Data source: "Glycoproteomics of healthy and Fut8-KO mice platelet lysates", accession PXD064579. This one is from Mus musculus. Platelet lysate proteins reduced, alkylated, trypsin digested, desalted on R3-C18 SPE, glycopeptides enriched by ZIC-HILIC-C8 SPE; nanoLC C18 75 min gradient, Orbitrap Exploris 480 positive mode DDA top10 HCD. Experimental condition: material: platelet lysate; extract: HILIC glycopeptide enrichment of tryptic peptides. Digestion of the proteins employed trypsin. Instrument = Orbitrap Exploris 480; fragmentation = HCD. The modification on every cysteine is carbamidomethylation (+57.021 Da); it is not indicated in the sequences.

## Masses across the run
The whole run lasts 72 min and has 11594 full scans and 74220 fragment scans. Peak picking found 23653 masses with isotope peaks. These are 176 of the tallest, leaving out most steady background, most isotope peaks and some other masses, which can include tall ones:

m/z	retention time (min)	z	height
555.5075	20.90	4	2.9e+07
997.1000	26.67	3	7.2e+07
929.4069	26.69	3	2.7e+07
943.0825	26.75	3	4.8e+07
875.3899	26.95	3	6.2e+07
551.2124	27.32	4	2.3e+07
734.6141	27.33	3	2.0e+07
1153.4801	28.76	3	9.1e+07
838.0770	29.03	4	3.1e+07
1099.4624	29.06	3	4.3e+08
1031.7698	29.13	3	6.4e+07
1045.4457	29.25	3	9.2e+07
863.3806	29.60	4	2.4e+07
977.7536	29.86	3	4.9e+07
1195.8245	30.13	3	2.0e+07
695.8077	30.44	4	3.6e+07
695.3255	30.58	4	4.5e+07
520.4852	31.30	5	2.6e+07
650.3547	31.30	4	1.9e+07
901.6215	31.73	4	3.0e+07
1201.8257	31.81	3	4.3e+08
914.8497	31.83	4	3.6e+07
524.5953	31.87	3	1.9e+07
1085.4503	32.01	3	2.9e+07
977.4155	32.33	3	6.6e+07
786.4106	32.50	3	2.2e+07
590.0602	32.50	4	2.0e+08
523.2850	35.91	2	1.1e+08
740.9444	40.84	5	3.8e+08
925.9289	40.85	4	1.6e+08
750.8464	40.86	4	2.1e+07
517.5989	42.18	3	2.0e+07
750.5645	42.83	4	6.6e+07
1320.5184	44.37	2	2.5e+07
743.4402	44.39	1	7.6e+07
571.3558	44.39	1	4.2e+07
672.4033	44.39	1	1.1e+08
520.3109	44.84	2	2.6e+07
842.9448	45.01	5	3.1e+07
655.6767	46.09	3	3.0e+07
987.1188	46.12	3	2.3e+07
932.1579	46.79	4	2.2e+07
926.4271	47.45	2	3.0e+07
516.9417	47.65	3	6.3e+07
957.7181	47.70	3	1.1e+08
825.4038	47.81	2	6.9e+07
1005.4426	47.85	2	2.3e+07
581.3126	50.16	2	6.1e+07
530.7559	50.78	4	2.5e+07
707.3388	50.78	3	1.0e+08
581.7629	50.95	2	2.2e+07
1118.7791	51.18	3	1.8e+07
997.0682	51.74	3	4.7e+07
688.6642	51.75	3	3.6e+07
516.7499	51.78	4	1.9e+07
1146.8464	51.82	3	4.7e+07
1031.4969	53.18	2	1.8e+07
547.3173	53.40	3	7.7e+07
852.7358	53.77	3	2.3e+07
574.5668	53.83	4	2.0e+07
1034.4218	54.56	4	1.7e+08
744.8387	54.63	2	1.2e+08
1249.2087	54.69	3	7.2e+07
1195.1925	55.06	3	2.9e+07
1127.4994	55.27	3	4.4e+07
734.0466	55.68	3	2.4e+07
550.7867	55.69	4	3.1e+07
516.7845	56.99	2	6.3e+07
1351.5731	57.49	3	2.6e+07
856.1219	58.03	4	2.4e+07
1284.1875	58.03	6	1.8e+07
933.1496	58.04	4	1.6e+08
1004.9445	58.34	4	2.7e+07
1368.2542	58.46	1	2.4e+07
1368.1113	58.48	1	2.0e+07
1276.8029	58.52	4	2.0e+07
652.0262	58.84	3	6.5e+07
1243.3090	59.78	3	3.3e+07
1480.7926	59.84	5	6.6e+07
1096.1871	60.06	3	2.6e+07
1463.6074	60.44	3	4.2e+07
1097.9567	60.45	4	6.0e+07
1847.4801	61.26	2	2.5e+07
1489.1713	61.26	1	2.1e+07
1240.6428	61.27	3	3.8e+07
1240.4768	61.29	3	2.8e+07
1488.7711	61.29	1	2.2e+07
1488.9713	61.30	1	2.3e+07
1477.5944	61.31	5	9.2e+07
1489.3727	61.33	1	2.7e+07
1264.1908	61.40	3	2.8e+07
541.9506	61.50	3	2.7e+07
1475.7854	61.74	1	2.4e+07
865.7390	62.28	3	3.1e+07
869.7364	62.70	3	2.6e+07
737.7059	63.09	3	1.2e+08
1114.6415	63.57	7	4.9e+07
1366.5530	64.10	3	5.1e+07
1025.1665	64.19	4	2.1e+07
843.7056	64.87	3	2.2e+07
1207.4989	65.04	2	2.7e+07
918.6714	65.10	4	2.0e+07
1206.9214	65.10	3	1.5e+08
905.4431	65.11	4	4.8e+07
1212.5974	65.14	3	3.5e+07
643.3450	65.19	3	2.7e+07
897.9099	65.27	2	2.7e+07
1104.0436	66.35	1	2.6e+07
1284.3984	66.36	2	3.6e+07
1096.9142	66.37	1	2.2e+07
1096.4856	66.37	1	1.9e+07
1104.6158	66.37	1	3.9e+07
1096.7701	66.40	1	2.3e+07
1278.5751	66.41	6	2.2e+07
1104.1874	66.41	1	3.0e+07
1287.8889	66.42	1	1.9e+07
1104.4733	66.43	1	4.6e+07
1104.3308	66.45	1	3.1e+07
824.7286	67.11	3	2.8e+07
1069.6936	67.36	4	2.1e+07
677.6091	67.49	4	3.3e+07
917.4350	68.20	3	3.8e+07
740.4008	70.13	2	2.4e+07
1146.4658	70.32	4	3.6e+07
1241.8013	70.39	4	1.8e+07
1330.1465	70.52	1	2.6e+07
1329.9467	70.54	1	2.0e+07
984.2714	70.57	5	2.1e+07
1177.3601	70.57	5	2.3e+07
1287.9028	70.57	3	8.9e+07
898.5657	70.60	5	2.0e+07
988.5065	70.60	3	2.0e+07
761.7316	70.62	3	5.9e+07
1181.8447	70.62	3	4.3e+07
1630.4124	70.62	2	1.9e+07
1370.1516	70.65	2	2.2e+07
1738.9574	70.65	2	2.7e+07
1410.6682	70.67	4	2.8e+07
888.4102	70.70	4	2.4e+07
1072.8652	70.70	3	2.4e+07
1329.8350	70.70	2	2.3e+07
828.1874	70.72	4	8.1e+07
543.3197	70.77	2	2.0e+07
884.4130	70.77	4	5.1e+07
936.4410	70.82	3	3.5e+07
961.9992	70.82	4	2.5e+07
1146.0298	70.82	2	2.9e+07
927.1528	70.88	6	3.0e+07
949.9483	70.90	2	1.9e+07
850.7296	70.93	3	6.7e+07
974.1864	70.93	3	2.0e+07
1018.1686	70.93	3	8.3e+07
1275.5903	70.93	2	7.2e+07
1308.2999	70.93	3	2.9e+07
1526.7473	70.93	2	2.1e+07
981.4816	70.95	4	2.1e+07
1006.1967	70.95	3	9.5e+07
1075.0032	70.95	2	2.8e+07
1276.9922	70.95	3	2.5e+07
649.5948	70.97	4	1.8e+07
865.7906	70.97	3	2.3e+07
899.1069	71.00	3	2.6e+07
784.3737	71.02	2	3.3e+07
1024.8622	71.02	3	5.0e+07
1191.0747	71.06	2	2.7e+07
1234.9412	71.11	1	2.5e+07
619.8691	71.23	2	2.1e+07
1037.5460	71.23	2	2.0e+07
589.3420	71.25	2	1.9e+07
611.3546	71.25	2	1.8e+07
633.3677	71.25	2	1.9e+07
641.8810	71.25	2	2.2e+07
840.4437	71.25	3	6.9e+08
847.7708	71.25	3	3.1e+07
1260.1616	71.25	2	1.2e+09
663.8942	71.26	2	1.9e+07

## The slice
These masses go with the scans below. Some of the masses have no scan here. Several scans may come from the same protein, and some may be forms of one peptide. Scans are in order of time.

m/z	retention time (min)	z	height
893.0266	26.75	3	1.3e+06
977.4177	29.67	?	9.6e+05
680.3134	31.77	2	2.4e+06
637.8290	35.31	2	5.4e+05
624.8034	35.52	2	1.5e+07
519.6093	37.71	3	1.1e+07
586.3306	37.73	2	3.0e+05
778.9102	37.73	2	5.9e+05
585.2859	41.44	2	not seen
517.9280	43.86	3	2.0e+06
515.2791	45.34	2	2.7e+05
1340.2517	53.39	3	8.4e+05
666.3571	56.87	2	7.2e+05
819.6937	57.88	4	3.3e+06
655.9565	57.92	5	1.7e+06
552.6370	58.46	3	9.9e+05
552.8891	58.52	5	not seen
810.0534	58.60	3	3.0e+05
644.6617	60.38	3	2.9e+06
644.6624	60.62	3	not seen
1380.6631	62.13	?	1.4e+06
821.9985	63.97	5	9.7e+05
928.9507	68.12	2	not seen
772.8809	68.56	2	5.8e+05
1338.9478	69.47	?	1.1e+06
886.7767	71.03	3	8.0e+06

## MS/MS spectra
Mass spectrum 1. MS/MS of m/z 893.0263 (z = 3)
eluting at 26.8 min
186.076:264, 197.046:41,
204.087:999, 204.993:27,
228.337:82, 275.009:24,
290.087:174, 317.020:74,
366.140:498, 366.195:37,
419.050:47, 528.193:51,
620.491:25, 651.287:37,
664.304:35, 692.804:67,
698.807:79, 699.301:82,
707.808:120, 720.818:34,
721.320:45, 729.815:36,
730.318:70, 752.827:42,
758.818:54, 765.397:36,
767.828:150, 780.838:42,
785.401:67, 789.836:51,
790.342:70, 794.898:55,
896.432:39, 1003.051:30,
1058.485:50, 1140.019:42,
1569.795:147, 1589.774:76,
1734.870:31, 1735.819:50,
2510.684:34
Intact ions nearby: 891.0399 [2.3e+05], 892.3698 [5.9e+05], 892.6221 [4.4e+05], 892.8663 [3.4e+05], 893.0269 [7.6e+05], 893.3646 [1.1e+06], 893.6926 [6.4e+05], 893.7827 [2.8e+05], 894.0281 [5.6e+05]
Peaks accounted for: none
Top hit: unassigned

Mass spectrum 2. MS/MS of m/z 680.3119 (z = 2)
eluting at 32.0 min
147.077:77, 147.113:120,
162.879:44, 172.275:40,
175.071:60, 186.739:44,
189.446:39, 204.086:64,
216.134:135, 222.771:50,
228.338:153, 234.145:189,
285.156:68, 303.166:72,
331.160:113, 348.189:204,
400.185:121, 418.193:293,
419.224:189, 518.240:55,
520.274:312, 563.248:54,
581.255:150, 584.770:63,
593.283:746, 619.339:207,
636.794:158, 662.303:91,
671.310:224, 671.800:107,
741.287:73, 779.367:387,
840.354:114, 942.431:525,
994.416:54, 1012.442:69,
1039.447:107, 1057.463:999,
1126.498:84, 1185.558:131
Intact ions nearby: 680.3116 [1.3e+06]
Peaks accounted for: 147.113: y1 +K, 234.145: y2 +S, 348.189: y3 +N, 419.224: y4 +A, 520.274: y5 +T, 619.339: y6 +V, 779.367: y7 +C, 942.431: y8 +Y, 1057.463: y9 +D, 1185.558: y10 +K, 593.283: y10(2+), 636.794: y11(2+) +S, 175.071: b2 +SS, 303.166: b3 +K, 418.193: b4 +D, 581.255: b5 +Y, 741.287: b6 +C, 840.354: b7 +V, 1012.442: b9 +TA, 216.134: y2-H2O, 331.160: y3-NH3, 1039.447: y9-H2O, 584.770: y10-NH3(2+), 285.156: b3-H2O, 400.185: b4-H2O, 563.248: b5-H2O, 147.077: a2, 671.310: parent-H2O(2+), 671.800: parent-NH3(2+)
Top hit: SSKDYCVTANSK 99%
From: L-lactate dehydrogenase A chain (Ldha, P06151)

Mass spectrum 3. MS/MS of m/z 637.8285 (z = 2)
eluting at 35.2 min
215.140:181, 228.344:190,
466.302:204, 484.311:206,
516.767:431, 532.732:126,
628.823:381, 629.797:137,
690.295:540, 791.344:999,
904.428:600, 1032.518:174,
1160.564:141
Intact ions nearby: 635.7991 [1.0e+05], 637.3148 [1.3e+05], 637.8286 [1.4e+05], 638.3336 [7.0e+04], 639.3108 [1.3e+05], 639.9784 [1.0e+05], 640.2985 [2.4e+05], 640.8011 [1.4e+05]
Peaks accounted for: 690.295: y7, 791.344: y8 +T, 904.428: y9 +L, 1032.518: y10 +K, 516.767: y10(2+), 484.311: b4, 466.302: b4-H2O, 215.140: a2, 628.823: parent-H2O(2+)
Top hit: ELKLTGGPGCSR 90%
From: FH1/FH2 domain-containing protein 1 (Fhod1, Q6P9Q4)

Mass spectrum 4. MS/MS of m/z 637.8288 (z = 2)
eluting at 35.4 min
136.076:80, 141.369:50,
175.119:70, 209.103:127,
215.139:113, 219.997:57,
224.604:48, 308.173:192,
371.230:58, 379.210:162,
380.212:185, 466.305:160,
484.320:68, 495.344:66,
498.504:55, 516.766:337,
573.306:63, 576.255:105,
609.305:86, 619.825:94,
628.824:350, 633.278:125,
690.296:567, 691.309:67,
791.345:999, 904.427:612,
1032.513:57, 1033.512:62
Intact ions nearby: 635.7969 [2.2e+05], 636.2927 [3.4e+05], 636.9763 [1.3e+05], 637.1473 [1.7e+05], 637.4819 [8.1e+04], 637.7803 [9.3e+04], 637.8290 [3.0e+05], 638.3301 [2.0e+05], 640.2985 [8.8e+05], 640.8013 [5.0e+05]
The same precursor as scan 3 and at about the same time. The peaks in common include scan 3's y7, y8, y9, y10 and y10(2+).
Peaks accounted for: 175.119: y1 +R, 576.255: y5, 633.278: y6 +G, 690.296: y7 +G, 791.345: y8 +T, 904.427: y9 +L, 1032.513: y10 +K, 516.766: y10(2+), 573.306: y11(2+) +L, 371.230: b3 +ELK, 466.305: b4-H2O, 215.139: a2, 628.824: parent-H2O(2+), 1033.512: y10 isotope
Top hit: ELKLTGGPGCSR 99%
From: FH1/FH2 domain-containing protein 1 (Fhod1, Q6P9Q4)

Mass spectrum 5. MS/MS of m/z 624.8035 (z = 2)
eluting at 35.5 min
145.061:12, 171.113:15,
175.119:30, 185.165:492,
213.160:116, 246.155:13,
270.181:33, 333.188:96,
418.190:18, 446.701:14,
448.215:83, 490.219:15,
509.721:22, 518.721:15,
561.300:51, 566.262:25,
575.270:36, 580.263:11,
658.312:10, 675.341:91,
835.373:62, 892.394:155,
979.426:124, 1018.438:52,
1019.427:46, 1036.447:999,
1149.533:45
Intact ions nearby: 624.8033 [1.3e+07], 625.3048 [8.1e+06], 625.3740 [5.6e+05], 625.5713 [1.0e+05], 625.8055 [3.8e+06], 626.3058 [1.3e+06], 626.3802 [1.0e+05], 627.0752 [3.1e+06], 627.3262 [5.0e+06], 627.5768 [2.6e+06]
Peaks accounted for: 175.119: y1 +R, 246.155: y2 +A, 333.188: y3 +S, 448.215: y4 +D, 561.300: y5 +L, 675.341: y6 +N, 835.373: y7 +C, 418.190: y7(2+), 892.394: y8 +G, 446.701: y8(2+), 979.426: y9 +S, 490.219: y9(2+), 1036.447: y10 +G, 1149.533: y11 +I, 575.270: y11(2+), 213.160: b2 +VI, 270.181: b3 +G, 658.312: y6-NH3, 1018.438: y10-H2O, 1019.427: y10-NH3, 509.721: y10-H2O(2+), 566.262: y11-H2O(2+), 185.165: a2, 145.061: GS internal, 171.113: IG internal
Top hit: VIGSGCNLDSAR 99%
From: L-lactate dehydrogenase A chain (Ldha, P06151) (or a close relative)

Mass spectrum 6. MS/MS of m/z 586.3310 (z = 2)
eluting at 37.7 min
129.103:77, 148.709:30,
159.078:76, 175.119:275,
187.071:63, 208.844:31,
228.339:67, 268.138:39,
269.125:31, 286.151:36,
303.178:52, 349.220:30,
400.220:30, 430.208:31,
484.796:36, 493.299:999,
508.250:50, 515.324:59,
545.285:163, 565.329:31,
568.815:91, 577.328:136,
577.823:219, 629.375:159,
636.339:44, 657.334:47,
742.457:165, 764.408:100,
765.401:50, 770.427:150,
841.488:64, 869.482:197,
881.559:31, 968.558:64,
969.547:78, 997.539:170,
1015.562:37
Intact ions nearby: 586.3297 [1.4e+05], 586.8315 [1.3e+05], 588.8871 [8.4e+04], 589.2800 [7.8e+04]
Peaks accounted for: 175.119: y1 +R, 303.178: y2 +Q, 515.324: y4 +LV, 629.375: y5 +N, 742.457: y6 +L, 493.299: y8(2+) +SR, 187.071: b2 +GE, 430.208: b4 +SR, 657.334: b6 +LN, 770.427: b7 +L, 869.482: b8 +V, 997.539: b9 +Q, 286.151: y2-NH3, 968.558: y8-NH3, 159.078: a2, 841.488: a8, 969.547: a9, 577.328: parent-H2O(2+), 577.823: parent-NH3(2+)
Top hit: GESRLNLVQR 99%
From: L-lactate dehydrogenase A chain (Ldha, P06151) (or a close relative)

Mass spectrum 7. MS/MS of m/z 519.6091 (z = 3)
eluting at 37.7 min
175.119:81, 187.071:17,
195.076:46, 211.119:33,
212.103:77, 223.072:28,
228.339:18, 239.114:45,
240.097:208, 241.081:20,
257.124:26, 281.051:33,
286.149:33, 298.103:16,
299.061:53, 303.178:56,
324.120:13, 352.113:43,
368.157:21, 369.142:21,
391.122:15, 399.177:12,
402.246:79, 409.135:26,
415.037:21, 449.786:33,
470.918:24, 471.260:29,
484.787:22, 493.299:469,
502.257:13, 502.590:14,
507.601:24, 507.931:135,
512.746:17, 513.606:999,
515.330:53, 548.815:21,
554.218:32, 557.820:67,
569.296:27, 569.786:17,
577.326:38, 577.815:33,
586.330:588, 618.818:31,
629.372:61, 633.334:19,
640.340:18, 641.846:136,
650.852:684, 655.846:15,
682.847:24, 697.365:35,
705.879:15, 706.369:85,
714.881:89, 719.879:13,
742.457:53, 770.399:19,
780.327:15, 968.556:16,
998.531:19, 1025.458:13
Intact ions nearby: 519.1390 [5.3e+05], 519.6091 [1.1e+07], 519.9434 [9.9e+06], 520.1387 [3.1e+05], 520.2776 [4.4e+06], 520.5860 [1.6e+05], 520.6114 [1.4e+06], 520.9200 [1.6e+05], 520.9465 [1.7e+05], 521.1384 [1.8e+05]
Relative to scan 6, this peptide measures about 385.16 Da heavier. The two peak together, so the shorter may have broken off the longer in the ion source. The peaks in common include that scan's y1, y2, y4, y5, y6 and y8(2+).
Peaks accounted for: 175.119: y1 +R, 303.178: y2 +Q, 402.246: y3 +V, 515.330: y4 +L, 629.372: y5 +N, 742.457: y6 +L, 449.786: y7(2+) +R, 493.299: y8(2+) +S, 557.820: y9(2+) +E, 586.330: y10(2+) +G, 650.852: y11(2+) +E, 714.881: y12(2+) +Q, 257.124: b2 +QQ, 286.149: y2-NH3, 968.556: y8-NH3, 484.787: y8-NH3(2+), 548.815: y9-H2O(2+), 577.326: y10-H2O(2+), 577.815: y10-NH3(2+), 641.846: y11-H2O(2+), 705.879: y12-H2O(2+), 706.369: y12-NH3(2+), 239.114: b2-H2O, 240.097: b2-NH3, 368.157: b3-H2O, 369.142: b3-NH3, 554.218: b5-H2O, 399.177: b7-H2O(2+), 1025.458: b9-NH3, 512.746: b9-H2O(2+), 618.818: b11-H2O(2+), 682.847: b12-H2O(2+), 513.606: parent-H2O(3+), 187.071: EG internal
Top hit: QQEGESRLNLVQR 99%
From: L-lactate dehydrogenase A chain (Ldha, P06151) (or a close relative)

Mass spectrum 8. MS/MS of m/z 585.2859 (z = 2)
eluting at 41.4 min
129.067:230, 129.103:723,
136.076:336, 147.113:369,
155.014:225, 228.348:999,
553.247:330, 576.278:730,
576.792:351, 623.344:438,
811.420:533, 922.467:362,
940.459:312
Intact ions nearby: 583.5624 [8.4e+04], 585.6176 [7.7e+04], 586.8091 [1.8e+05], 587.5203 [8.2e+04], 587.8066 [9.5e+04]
Peaks accounted for: 147.113: y1 +K, 623.344: y5, 811.420: y7 +ST, 940.459: y8 +E, 129.103: y1-H2O, 922.467: y8-H2O, 576.278: parent-H2O(2+)
Top hit: QTESTSFLEK 90%
From: Proteasome subunit alpha type-6 (Psma6, Q9QUM9)

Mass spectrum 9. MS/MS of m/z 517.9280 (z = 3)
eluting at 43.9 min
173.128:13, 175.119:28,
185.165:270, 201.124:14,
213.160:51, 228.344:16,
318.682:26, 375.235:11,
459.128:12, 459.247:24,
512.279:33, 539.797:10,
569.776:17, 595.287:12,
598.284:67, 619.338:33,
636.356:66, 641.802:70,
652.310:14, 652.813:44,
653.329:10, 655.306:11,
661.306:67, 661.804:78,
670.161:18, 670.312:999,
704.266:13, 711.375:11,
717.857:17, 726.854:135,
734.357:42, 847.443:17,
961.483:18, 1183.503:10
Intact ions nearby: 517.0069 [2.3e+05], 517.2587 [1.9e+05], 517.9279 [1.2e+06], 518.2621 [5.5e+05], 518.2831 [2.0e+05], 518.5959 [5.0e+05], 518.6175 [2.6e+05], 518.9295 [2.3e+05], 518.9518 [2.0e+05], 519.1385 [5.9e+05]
Relative to scan 5, this peptide measures about 303.17 Da heavier. Recurring here: scan 5's b2 and y1. Moved by the same mass, divided by the ion's charge: that scan's y3 to 636.356 (y5 here), y7(2+) to 569.776 (y9(2+) here), y8(2+) to 598.284 (y10(2+) here), y9(2+) to 641.802 (y11(2+) here), y11(2+) to 726.854 (y13(2+) here).
Peaks accounted for: 175.119: y1 +R, 636.356: y5, 318.682: y5(2+), 569.776: y9(2+), 598.284: y10(2+) +G, 641.802: y11(2+) +S, 670.312: y12(2+) +G, 726.854: y13(2+) +I, 213.160: b2 +VI, 734.357: y6-NH3, 847.443: y7-NH3, 961.483: y8-NH3, 661.306: y12-H2O(2+), 661.804: y12-NH3(2+), 185.165: a2
Top hit: VIGSGCNLDSARFR 99%
From: L-lactate dehydrogenase A chain (Ldha, P06151) (or a close relative)

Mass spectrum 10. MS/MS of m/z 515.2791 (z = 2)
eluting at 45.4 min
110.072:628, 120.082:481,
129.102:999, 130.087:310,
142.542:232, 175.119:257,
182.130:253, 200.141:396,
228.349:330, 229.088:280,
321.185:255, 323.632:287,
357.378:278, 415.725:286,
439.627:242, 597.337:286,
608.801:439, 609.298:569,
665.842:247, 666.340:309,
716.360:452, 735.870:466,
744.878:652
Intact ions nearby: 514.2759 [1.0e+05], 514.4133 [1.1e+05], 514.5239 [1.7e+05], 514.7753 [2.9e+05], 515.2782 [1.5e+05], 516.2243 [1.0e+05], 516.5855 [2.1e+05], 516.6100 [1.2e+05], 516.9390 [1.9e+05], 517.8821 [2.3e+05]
Peaks accounted for: none
Top hit: not identified

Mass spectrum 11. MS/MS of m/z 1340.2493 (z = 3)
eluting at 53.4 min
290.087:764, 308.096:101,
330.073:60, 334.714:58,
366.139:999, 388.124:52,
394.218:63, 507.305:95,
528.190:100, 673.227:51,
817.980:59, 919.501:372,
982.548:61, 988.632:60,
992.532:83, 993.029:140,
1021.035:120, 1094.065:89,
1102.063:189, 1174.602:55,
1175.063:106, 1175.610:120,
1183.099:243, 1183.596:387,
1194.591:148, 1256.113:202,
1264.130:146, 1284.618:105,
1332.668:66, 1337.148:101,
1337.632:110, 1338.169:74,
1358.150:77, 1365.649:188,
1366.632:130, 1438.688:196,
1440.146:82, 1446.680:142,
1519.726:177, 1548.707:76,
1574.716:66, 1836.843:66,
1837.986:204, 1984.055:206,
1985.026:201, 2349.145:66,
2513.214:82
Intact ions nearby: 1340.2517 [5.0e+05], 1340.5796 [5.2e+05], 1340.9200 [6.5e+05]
Peaks accounted for: none
Top hit: no peptide assigned

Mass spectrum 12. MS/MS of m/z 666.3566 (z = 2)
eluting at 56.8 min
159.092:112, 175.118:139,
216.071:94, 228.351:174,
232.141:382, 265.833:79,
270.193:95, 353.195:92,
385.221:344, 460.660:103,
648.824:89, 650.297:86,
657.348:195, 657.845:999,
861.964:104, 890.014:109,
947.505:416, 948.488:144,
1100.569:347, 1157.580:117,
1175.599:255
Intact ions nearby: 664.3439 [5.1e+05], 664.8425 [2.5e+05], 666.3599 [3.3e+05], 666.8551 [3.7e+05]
Peaks accounted for: 175.118: y1 +R, 232.141: y2 +G, 947.505: y8, 1175.599: y10 +LD, 270.193: b2 +RL, 385.221: b3 +D, 1100.569: b9, 1157.580: b10 +G, 657.348: parent-H2O(2+), 657.845: parent-NH3(2+), 159.092: immonium W
Top hit: RLDSVTWLEGR 99%
From: Ly6g6f protein (Ly6g6f, B2RXM6)

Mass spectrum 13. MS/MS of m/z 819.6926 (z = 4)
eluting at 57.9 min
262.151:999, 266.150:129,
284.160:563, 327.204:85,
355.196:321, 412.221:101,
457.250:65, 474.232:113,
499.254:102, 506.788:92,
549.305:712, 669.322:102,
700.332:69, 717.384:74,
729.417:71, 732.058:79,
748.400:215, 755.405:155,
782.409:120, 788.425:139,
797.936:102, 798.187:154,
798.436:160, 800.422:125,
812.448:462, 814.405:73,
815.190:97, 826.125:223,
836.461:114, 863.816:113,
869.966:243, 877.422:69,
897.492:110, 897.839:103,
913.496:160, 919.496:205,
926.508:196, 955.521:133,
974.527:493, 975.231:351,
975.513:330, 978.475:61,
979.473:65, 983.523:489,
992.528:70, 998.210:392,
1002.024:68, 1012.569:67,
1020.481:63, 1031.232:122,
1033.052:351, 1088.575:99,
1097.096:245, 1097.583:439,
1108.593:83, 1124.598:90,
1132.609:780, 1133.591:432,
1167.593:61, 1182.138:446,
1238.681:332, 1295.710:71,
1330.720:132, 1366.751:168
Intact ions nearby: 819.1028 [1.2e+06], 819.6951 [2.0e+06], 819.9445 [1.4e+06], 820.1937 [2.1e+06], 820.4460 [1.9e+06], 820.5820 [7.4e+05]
Peaks accounted for: 262.151: y2 +SR, 474.232: y4 +PD, 700.332: y6 +PE, 549.305: y9(2+) +LRK, 748.400: y13(2+), 812.448: y14(2+) +K, 869.966: y15(2+) +D, 919.496: y16(2+) +V, 983.523: y17(2+) +Q, 1033.052: y18(2+) +V, 1097.096: y19(2+) +Q, 1132.609: y20(2+) +A, 755.405: y20(3+), 1182.138: y21(2+) +V, 788.425: y21(3+), 1238.681: y22(2+) +L, 826.125: y22(3+), 863.816: y23(3+) +I, 897.492: y24(3+) +T, 926.508: y25(3+) +S, 955.521: y26(3+) +S, 974.527: y27(3+) +G, 998.210: y28(3+) +A, 1031.232: y29(3+) +V, 797.936: y30(4+) +P, 284.160: b3 +SPV, 355.196: b4 +A, 412.221: b5 +G, 499.254: b6 +S, 800.422: b9 +STI, 913.496: b10 +L, 1012.569: b11 +V, 1088.575: y19-NH3(2+), 266.150: b3-H2O, 669.322: b8-H2O, 782.409: b9-H2O, 327.204: a4, 815.190: parent-H2O(4+), 798.187: y30(4+) isotope, 798.436: y30(4+) 2nd isotope
Top hit: SPVAGSSTILVAQVQVDKPVSDLRKPEPDSR 98%
From: Ly6g6f protein (Ly6g6f, B2RXM6)

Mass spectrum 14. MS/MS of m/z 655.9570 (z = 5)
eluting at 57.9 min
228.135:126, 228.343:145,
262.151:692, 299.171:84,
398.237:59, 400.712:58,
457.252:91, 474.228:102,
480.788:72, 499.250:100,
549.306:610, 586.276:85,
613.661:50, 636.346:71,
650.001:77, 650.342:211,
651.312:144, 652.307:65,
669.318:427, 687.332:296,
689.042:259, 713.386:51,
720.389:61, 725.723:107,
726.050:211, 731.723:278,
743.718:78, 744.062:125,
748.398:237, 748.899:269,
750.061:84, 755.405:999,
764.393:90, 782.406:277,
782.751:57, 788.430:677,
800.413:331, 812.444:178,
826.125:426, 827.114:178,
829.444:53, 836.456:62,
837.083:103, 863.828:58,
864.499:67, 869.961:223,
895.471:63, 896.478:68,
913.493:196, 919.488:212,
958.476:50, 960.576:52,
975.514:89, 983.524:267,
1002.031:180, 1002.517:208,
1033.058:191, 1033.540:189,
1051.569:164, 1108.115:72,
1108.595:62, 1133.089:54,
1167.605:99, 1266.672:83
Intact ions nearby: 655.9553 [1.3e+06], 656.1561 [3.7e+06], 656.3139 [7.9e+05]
Same neutral mass as scan 13, at another charge and at about the same time. Shared peaks include that scan's y15(2+), y16(2+), y17(2+), y18(2+), y20(3+), y21(3+), y22(3+) and y23(3+).
Peaks accounted for: 262.151: y2 +SR, 474.228: y4 +PD, 549.306: y9(2+), 650.342: y11(2+) +SD, 748.398: y13(2+) +PV, 812.444: y14(2+) +K, 869.961: y15(2+) +D, 919.488: y16(2+) +V, 983.524: y17(2+) +Q, 1033.058: y18(2+) +V, 689.042: y18(3+), 731.723: y19(3+) +Q, 755.405: y20(3+) +A, 788.430: y21(3+) +V, 826.125: y22(3+) +L, 863.828: y23(3+) +I, 499.250: b6, 586.276: b7 +S, 687.332: b8 +T, 800.413: b9 +I, 913.493: b10 +L, 669.318: b8-H2O, 782.406: b9-H2O, 228.135: QV internal, 299.171: VAQ internal, 398.237: VAQV internal, 748.899: y13(2+) isotope
Top hit: SPVAGSSTILVAQVQVDKPVSDLRKPEPDSR 98%
From: Ly6g6f protein (Ly6g6f, B2RXM6)

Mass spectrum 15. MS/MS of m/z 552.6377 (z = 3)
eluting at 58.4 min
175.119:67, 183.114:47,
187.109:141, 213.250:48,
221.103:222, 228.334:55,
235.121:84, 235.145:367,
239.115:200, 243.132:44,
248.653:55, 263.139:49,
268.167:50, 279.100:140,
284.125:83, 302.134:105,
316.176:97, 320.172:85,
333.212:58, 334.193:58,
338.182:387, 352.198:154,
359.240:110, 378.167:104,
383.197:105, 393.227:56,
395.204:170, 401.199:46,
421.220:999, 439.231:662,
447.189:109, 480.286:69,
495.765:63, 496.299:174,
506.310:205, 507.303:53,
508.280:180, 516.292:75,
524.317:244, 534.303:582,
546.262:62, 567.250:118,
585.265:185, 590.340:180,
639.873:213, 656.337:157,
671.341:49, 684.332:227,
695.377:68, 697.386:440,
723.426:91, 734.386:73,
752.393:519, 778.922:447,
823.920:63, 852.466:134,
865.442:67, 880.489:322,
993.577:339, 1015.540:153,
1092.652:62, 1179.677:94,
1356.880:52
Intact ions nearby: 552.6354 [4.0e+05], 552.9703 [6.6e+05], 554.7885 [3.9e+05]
Peaks accounted for: 333.212: y3 +SVK, 480.286: y4 +F, 695.377: y6 +SQ, 752.393: y7 +G, 880.489: y8 +K, 993.577: y9 +L, 1092.652: y10 +V, 1179.677: y11 +S, 590.340: y11(2+), 639.873: y12(2+) +V, 697.386: y13(2+) +D, 778.922: y14(2+) +Y, 263.139: b2 +VY, 378.167: b3 +D, 734.386: y7-H2O, 546.262: b5-H2O, 235.145: a2, 284.125: DVS-H2O internal, 302.134: DVS internal
Top hit: VYDVSVLKGSQFSVK 99%
From: Ly6g6f protein (Ly6g6f, B2RXM6)
Likely interfering peptide: DREPSVPHFKPEVQVYENIHLAR [z=5] - 175.119: y1, 359.240: y3, 496.299: y4, 585.265: b5, 684.332: b6, 723.426: y6, 852.466: y7, 1015.540: y8

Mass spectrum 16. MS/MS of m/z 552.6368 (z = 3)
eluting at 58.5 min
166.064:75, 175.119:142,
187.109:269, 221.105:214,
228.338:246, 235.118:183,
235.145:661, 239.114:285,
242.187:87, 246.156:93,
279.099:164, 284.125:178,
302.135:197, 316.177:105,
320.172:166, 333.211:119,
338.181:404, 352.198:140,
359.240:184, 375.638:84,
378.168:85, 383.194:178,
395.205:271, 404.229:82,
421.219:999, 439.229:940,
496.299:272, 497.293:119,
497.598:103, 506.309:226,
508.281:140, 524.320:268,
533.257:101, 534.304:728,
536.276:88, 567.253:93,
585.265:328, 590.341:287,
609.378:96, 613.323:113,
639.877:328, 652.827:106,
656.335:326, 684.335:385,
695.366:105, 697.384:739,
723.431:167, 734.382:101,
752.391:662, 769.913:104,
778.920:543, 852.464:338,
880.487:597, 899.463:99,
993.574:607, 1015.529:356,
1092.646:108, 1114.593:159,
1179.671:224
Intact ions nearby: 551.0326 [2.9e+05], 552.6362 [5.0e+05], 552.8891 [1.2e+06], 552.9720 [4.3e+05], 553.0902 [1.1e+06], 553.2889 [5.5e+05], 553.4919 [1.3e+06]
The same precursor as scan 15 and at about the same time. Shared peaks include that scan's y8, y9, y10, y11, y11(2+), y12(2+), y13(2+) and y14(2+).
Peaks accounted for: 333.211: y3 +SVK, 695.366: y6 +SQF, 752.391: y7 +G, 880.487: y8 +K, 993.574: y9 +L, 497.293: y9(2+), 1092.646: y10 +V, 1179.671: y11 +S, 590.341: y11(2+), 639.877: y12(2+) +V, 697.384: y13(2+) +D, 778.920: y14(2+) +Y, 378.168: b3 +VYD, 734.382: y7-H2O, 769.913: y14-H2O(2+), 235.145: a2, 284.125: DVS-H2O internal, 302.135: DVS internal
Top hit: VYDVSVLKGSQFSVK 99%
From: Ly6g6f protein (Ly6g6f, B2RXM6)
Likely interfering peptide: DREPSVPHFKPEVQVYENIHLAR [z=5] - 175.119: y1, 246.156: y2, 359.240: y3, 496.299: y4, 585.265: b5, 684.335: b6, 723.431: y6, 852.464: y7, 1015.529: y8

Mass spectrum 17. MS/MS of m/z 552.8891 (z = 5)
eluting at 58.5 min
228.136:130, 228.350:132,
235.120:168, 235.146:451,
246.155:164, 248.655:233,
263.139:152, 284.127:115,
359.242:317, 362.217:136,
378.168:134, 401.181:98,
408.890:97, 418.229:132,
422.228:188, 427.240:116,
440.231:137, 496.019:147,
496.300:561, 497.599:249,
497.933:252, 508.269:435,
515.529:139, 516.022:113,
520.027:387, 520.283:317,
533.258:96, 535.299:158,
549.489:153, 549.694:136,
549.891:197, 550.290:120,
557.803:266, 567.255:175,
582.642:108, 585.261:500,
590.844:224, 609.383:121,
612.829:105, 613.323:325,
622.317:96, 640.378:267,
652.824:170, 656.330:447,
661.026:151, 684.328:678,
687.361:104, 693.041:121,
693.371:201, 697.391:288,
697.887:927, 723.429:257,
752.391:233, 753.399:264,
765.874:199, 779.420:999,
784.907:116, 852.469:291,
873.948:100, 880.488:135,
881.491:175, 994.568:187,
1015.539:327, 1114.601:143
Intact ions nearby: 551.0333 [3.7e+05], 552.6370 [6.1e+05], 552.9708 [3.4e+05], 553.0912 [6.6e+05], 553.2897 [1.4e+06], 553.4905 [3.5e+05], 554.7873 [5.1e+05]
Peaks accounted for: 246.155: y2 +AR, 359.242: y3 +L, 496.300: y4 +H, 248.655: y4(2+), 609.383: y5 +I, 723.429: y6 +N, 362.217: y6(2+), 852.469: y7 +E, 1015.539: y8 +Y, 508.269: y8(2+), 1114.601: y9 +V, 557.803: y9(2+), 693.041: y17(3+), 401.181: b3 +DRE, 585.261: b5 +PS, 684.328: b6 +V, 533.258: b9(2+) +PHF, 582.642: b15(3+), 418.229: y7-NH3(2+), 612.829: y10-H2O(2+), 613.323: y10-NH3(2+), 567.255: b5-H2O, 284.127: b5-H2O(2+), 549.489: parent-NH3(5+), 549.694: parent-NH3(5+) isotope, 549.891: parent-NH3(5+) 2nd isotope, 693.371: y17(3+) isotope
Top hit: DREPSVPHFKPEVQVYENIHLAR 99%
From: Ly6g6f protein (Ly6g6f, B2RXM6)

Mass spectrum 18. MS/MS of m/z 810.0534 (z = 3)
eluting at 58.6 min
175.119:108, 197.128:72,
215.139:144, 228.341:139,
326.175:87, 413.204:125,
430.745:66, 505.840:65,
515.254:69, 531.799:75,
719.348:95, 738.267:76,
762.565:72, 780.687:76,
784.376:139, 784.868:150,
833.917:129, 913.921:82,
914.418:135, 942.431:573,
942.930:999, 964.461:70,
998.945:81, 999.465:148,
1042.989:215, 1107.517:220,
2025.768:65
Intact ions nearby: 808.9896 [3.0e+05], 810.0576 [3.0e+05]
Peaks accounted for: 175.119: y1 +R, 719.348: y13(2+), 784.868: y14(2+) +M, 914.418: y16(2+) +CV, 942.930: y17(2+) +G, 999.465: y18(2+) +I, 1042.989: y19(2+) +S, 1107.517: y20(2+) +E, 215.139: b2 +IT, 197.128: b2-H2O, 326.175: b3-H2O, 413.204: b4-H2O
Top hit: ITESIGCVMTGMTADSRSQVQ[Deamidated]R 40%; or ITESIGCVMTGMTADSRSQ[Deamidated]VQR 30%; or ITESIGCVMTGMTADSRSQVQR with an M+1 precursor 15%
The 1 Da shift has two readings: isotope or deamidation.
From: Proteasome subunit alpha type-6 (Psma6, Q9QUM9)

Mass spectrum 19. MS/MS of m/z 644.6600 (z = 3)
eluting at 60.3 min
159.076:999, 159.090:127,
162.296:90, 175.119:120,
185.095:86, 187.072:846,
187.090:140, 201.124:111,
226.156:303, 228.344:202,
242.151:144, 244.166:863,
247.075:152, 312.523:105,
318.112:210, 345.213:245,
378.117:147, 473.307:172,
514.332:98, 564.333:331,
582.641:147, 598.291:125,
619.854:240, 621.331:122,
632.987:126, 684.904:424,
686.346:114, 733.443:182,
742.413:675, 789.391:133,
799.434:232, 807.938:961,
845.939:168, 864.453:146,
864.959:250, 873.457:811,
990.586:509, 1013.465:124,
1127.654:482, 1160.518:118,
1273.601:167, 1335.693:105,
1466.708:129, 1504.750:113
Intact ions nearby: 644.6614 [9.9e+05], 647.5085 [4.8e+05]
Peaks accounted for: 244.166: y2 +PK, 345.213: y3 +T, 473.307: y4 +K, 1127.654: y10, 564.333: y10(2+), 684.904: y12(2+) +LQ, 742.413: y13(2+) +D, 807.938: y14(2+) +M, 873.457: y15(2+) +M, 582.641: y15(3+), 187.072: b2 +GE, 318.112: b3 +M, 226.156: y2-H2O, 619.854: y11-NH3(2+), 864.453: y15-H2O(2+), 159.076: a2, 201.124: SL internal, 242.151: LQ internal, 247.075: MD internal, 378.117: MMD internal, 864.959: y15-H2O(2+) isotope
Top hit: GEMMDLQHGSLFLKTPK 99%
From: L-lactate dehydrogenase A chain (Ldha, P06151)

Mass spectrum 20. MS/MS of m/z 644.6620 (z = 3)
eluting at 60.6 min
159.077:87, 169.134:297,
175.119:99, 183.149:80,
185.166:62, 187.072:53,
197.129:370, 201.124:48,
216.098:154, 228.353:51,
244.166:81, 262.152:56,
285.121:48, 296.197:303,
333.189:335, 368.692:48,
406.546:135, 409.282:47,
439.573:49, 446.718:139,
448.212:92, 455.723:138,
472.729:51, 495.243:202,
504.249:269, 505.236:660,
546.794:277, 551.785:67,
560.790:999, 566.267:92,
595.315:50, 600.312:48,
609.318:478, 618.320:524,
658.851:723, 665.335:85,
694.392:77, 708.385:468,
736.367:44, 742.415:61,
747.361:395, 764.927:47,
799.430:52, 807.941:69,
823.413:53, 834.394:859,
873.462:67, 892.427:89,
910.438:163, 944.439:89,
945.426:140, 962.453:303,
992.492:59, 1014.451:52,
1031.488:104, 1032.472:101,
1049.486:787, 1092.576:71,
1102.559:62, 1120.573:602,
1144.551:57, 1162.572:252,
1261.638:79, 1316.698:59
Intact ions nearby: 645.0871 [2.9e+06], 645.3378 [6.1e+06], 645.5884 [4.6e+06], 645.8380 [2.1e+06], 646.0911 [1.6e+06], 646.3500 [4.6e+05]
Same precursor as scan 19 and at about the same time. The peaks in common include scan 19's b2, y2, y13(2+), y14(2+) and y15(2+).
Peaks accounted for: 244.166: y2 +PK, 742.415: y13(2+), 807.941: y14(2+) +M, 873.462: y15(2+) +M, 187.072: b2 +GE, 799.430: y14-NH3(2+), 159.077: a2
Top hit: GEMMDLQHGSLFLKTPK 90%
From: L-lactate dehydrogenase A chain (Ldha, P06151)

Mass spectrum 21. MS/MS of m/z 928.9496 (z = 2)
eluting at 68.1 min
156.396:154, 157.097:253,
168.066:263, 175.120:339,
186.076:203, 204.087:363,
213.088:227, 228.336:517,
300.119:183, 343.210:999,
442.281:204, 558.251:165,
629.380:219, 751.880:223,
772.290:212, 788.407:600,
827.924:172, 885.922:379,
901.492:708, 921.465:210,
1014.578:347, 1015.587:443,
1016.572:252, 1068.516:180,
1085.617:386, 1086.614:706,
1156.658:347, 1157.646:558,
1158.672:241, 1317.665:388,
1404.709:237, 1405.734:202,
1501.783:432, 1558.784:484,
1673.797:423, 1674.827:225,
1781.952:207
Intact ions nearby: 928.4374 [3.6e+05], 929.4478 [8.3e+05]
Peaks accounted for: 175.120: y1 +R, 343.210: y3 +PA, 442.281: y4 +V, 788.407: y7 +CSV, 901.492: y8 +L, 1014.578: y9 +L, 1085.617: y10 +A, 1156.658: y11 +A, 300.119: b3 +SPD, 772.290: b8, 157.097: a2, 1015.587: y9 isotope
Top hit: SPDGPSCAALLCSVVPAR 99%
From: Ly6g6f protein (Ly6g6f, B2RXM6)

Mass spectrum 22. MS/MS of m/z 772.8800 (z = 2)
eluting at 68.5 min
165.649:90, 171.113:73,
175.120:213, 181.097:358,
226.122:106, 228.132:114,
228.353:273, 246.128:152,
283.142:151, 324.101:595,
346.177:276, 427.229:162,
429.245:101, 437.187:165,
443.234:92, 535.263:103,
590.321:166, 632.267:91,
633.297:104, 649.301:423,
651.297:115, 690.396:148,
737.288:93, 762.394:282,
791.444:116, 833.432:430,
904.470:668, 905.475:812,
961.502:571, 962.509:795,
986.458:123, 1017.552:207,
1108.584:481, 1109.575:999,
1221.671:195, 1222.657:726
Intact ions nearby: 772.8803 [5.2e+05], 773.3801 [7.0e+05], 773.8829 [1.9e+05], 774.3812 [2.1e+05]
Peaks accounted for: 175.120: y1 +R, 590.321: y5, 904.470: y8 +NTV, 961.502: y9 +G, 1108.584: y10 +F, 1221.671: y11 +L, 324.101: b2 +YC, 437.187: b3 +L, 346.177: y3-NH3
Top hit: YCLFGNTVNLTSR 99%
From: Guanylate cyclase soluble subunit beta-1 (Gucy1b1, O54865)
Likely interfering peptide: DKAPGQLECETAIAALNSCLR [z=3] - 535.263: y4, 762.394: y6, 833.432: y7, 1017.552: y9

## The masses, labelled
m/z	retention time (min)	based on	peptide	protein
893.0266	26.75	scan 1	unlabelled	-
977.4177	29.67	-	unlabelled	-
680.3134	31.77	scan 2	SSKDYCVTANSK	Ldha
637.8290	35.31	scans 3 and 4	ELKLTGGPGCSR	Fhod1
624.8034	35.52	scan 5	VIGSGCNLDSAR	Ldha (or a close relative)
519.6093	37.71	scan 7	QQEGESRLNLVQR	Ldha (or a close relative)
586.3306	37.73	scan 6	GESRLNLVQR	Ldha (or a close relative)
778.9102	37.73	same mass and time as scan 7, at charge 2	QQEGESRLNLVQR	Ldha (or a close relative)
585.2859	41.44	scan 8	QTESTSFLEK	Psma6
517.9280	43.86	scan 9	VIGSGCNLDSARFR	Ldha (or a close relative)
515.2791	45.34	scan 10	unlabelled	-
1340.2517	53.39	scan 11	unlabelled	-
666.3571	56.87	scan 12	RLDSVTWLEGR	Ly6g6f
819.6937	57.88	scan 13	SPVAGSSTILVAQVQVDKPVSDLRKPEPDSR	Ly6g6f
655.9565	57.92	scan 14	SPVAGSSTILVAQVQVDKPVSDLRKPEPDSR	Ly6g6f
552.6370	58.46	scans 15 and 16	VYDVSVLKGSQFSVK	Ly6g6f
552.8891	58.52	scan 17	DREPSVPHFKPEVQVYENIHLAR	Ly6g6f
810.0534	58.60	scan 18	ITESIGCVMTGMTADSRSQVQ[Deamidated]R (uncertain)	Psma6
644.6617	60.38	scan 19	GEMMDLQHGSLFLKTPK	Ldha
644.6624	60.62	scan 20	GEMMDLQHGSLFLKTPK	Ldha
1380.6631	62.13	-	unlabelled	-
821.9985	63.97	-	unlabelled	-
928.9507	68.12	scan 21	SPDGPSCAALLCSVVPAR	Ly6g6f
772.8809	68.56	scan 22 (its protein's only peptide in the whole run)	YCLFGNTVNLTSR	Gucy1b1 (rests on one peptide)
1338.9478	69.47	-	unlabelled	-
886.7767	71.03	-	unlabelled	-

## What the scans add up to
- Scans 2, 5, 6, 7, 9, 19 and 20: 6 peptides of L-lactate dehydrogenase A chain (Ldha, P06151). These scans cover residues 60-76, 79-90, 100-112 and 158-171 of its 332 residues. 4 of the peptides could also come from a close relative.
- Scans 8 and 18: 2 peptides of Proteasome subunit alpha type-6 (Psma6, Q9QUM9). These scans cover residues 72-93 and 172-181 of its 246 residues.
- Scans 12, 13, 14, 15, 16, 17 and 21: 5 peptides of Ly6g6f protein (Ly6g6f, B2RXM6). These scans cover residues 53-83, 121-164 and 269-291 of its 300 residues.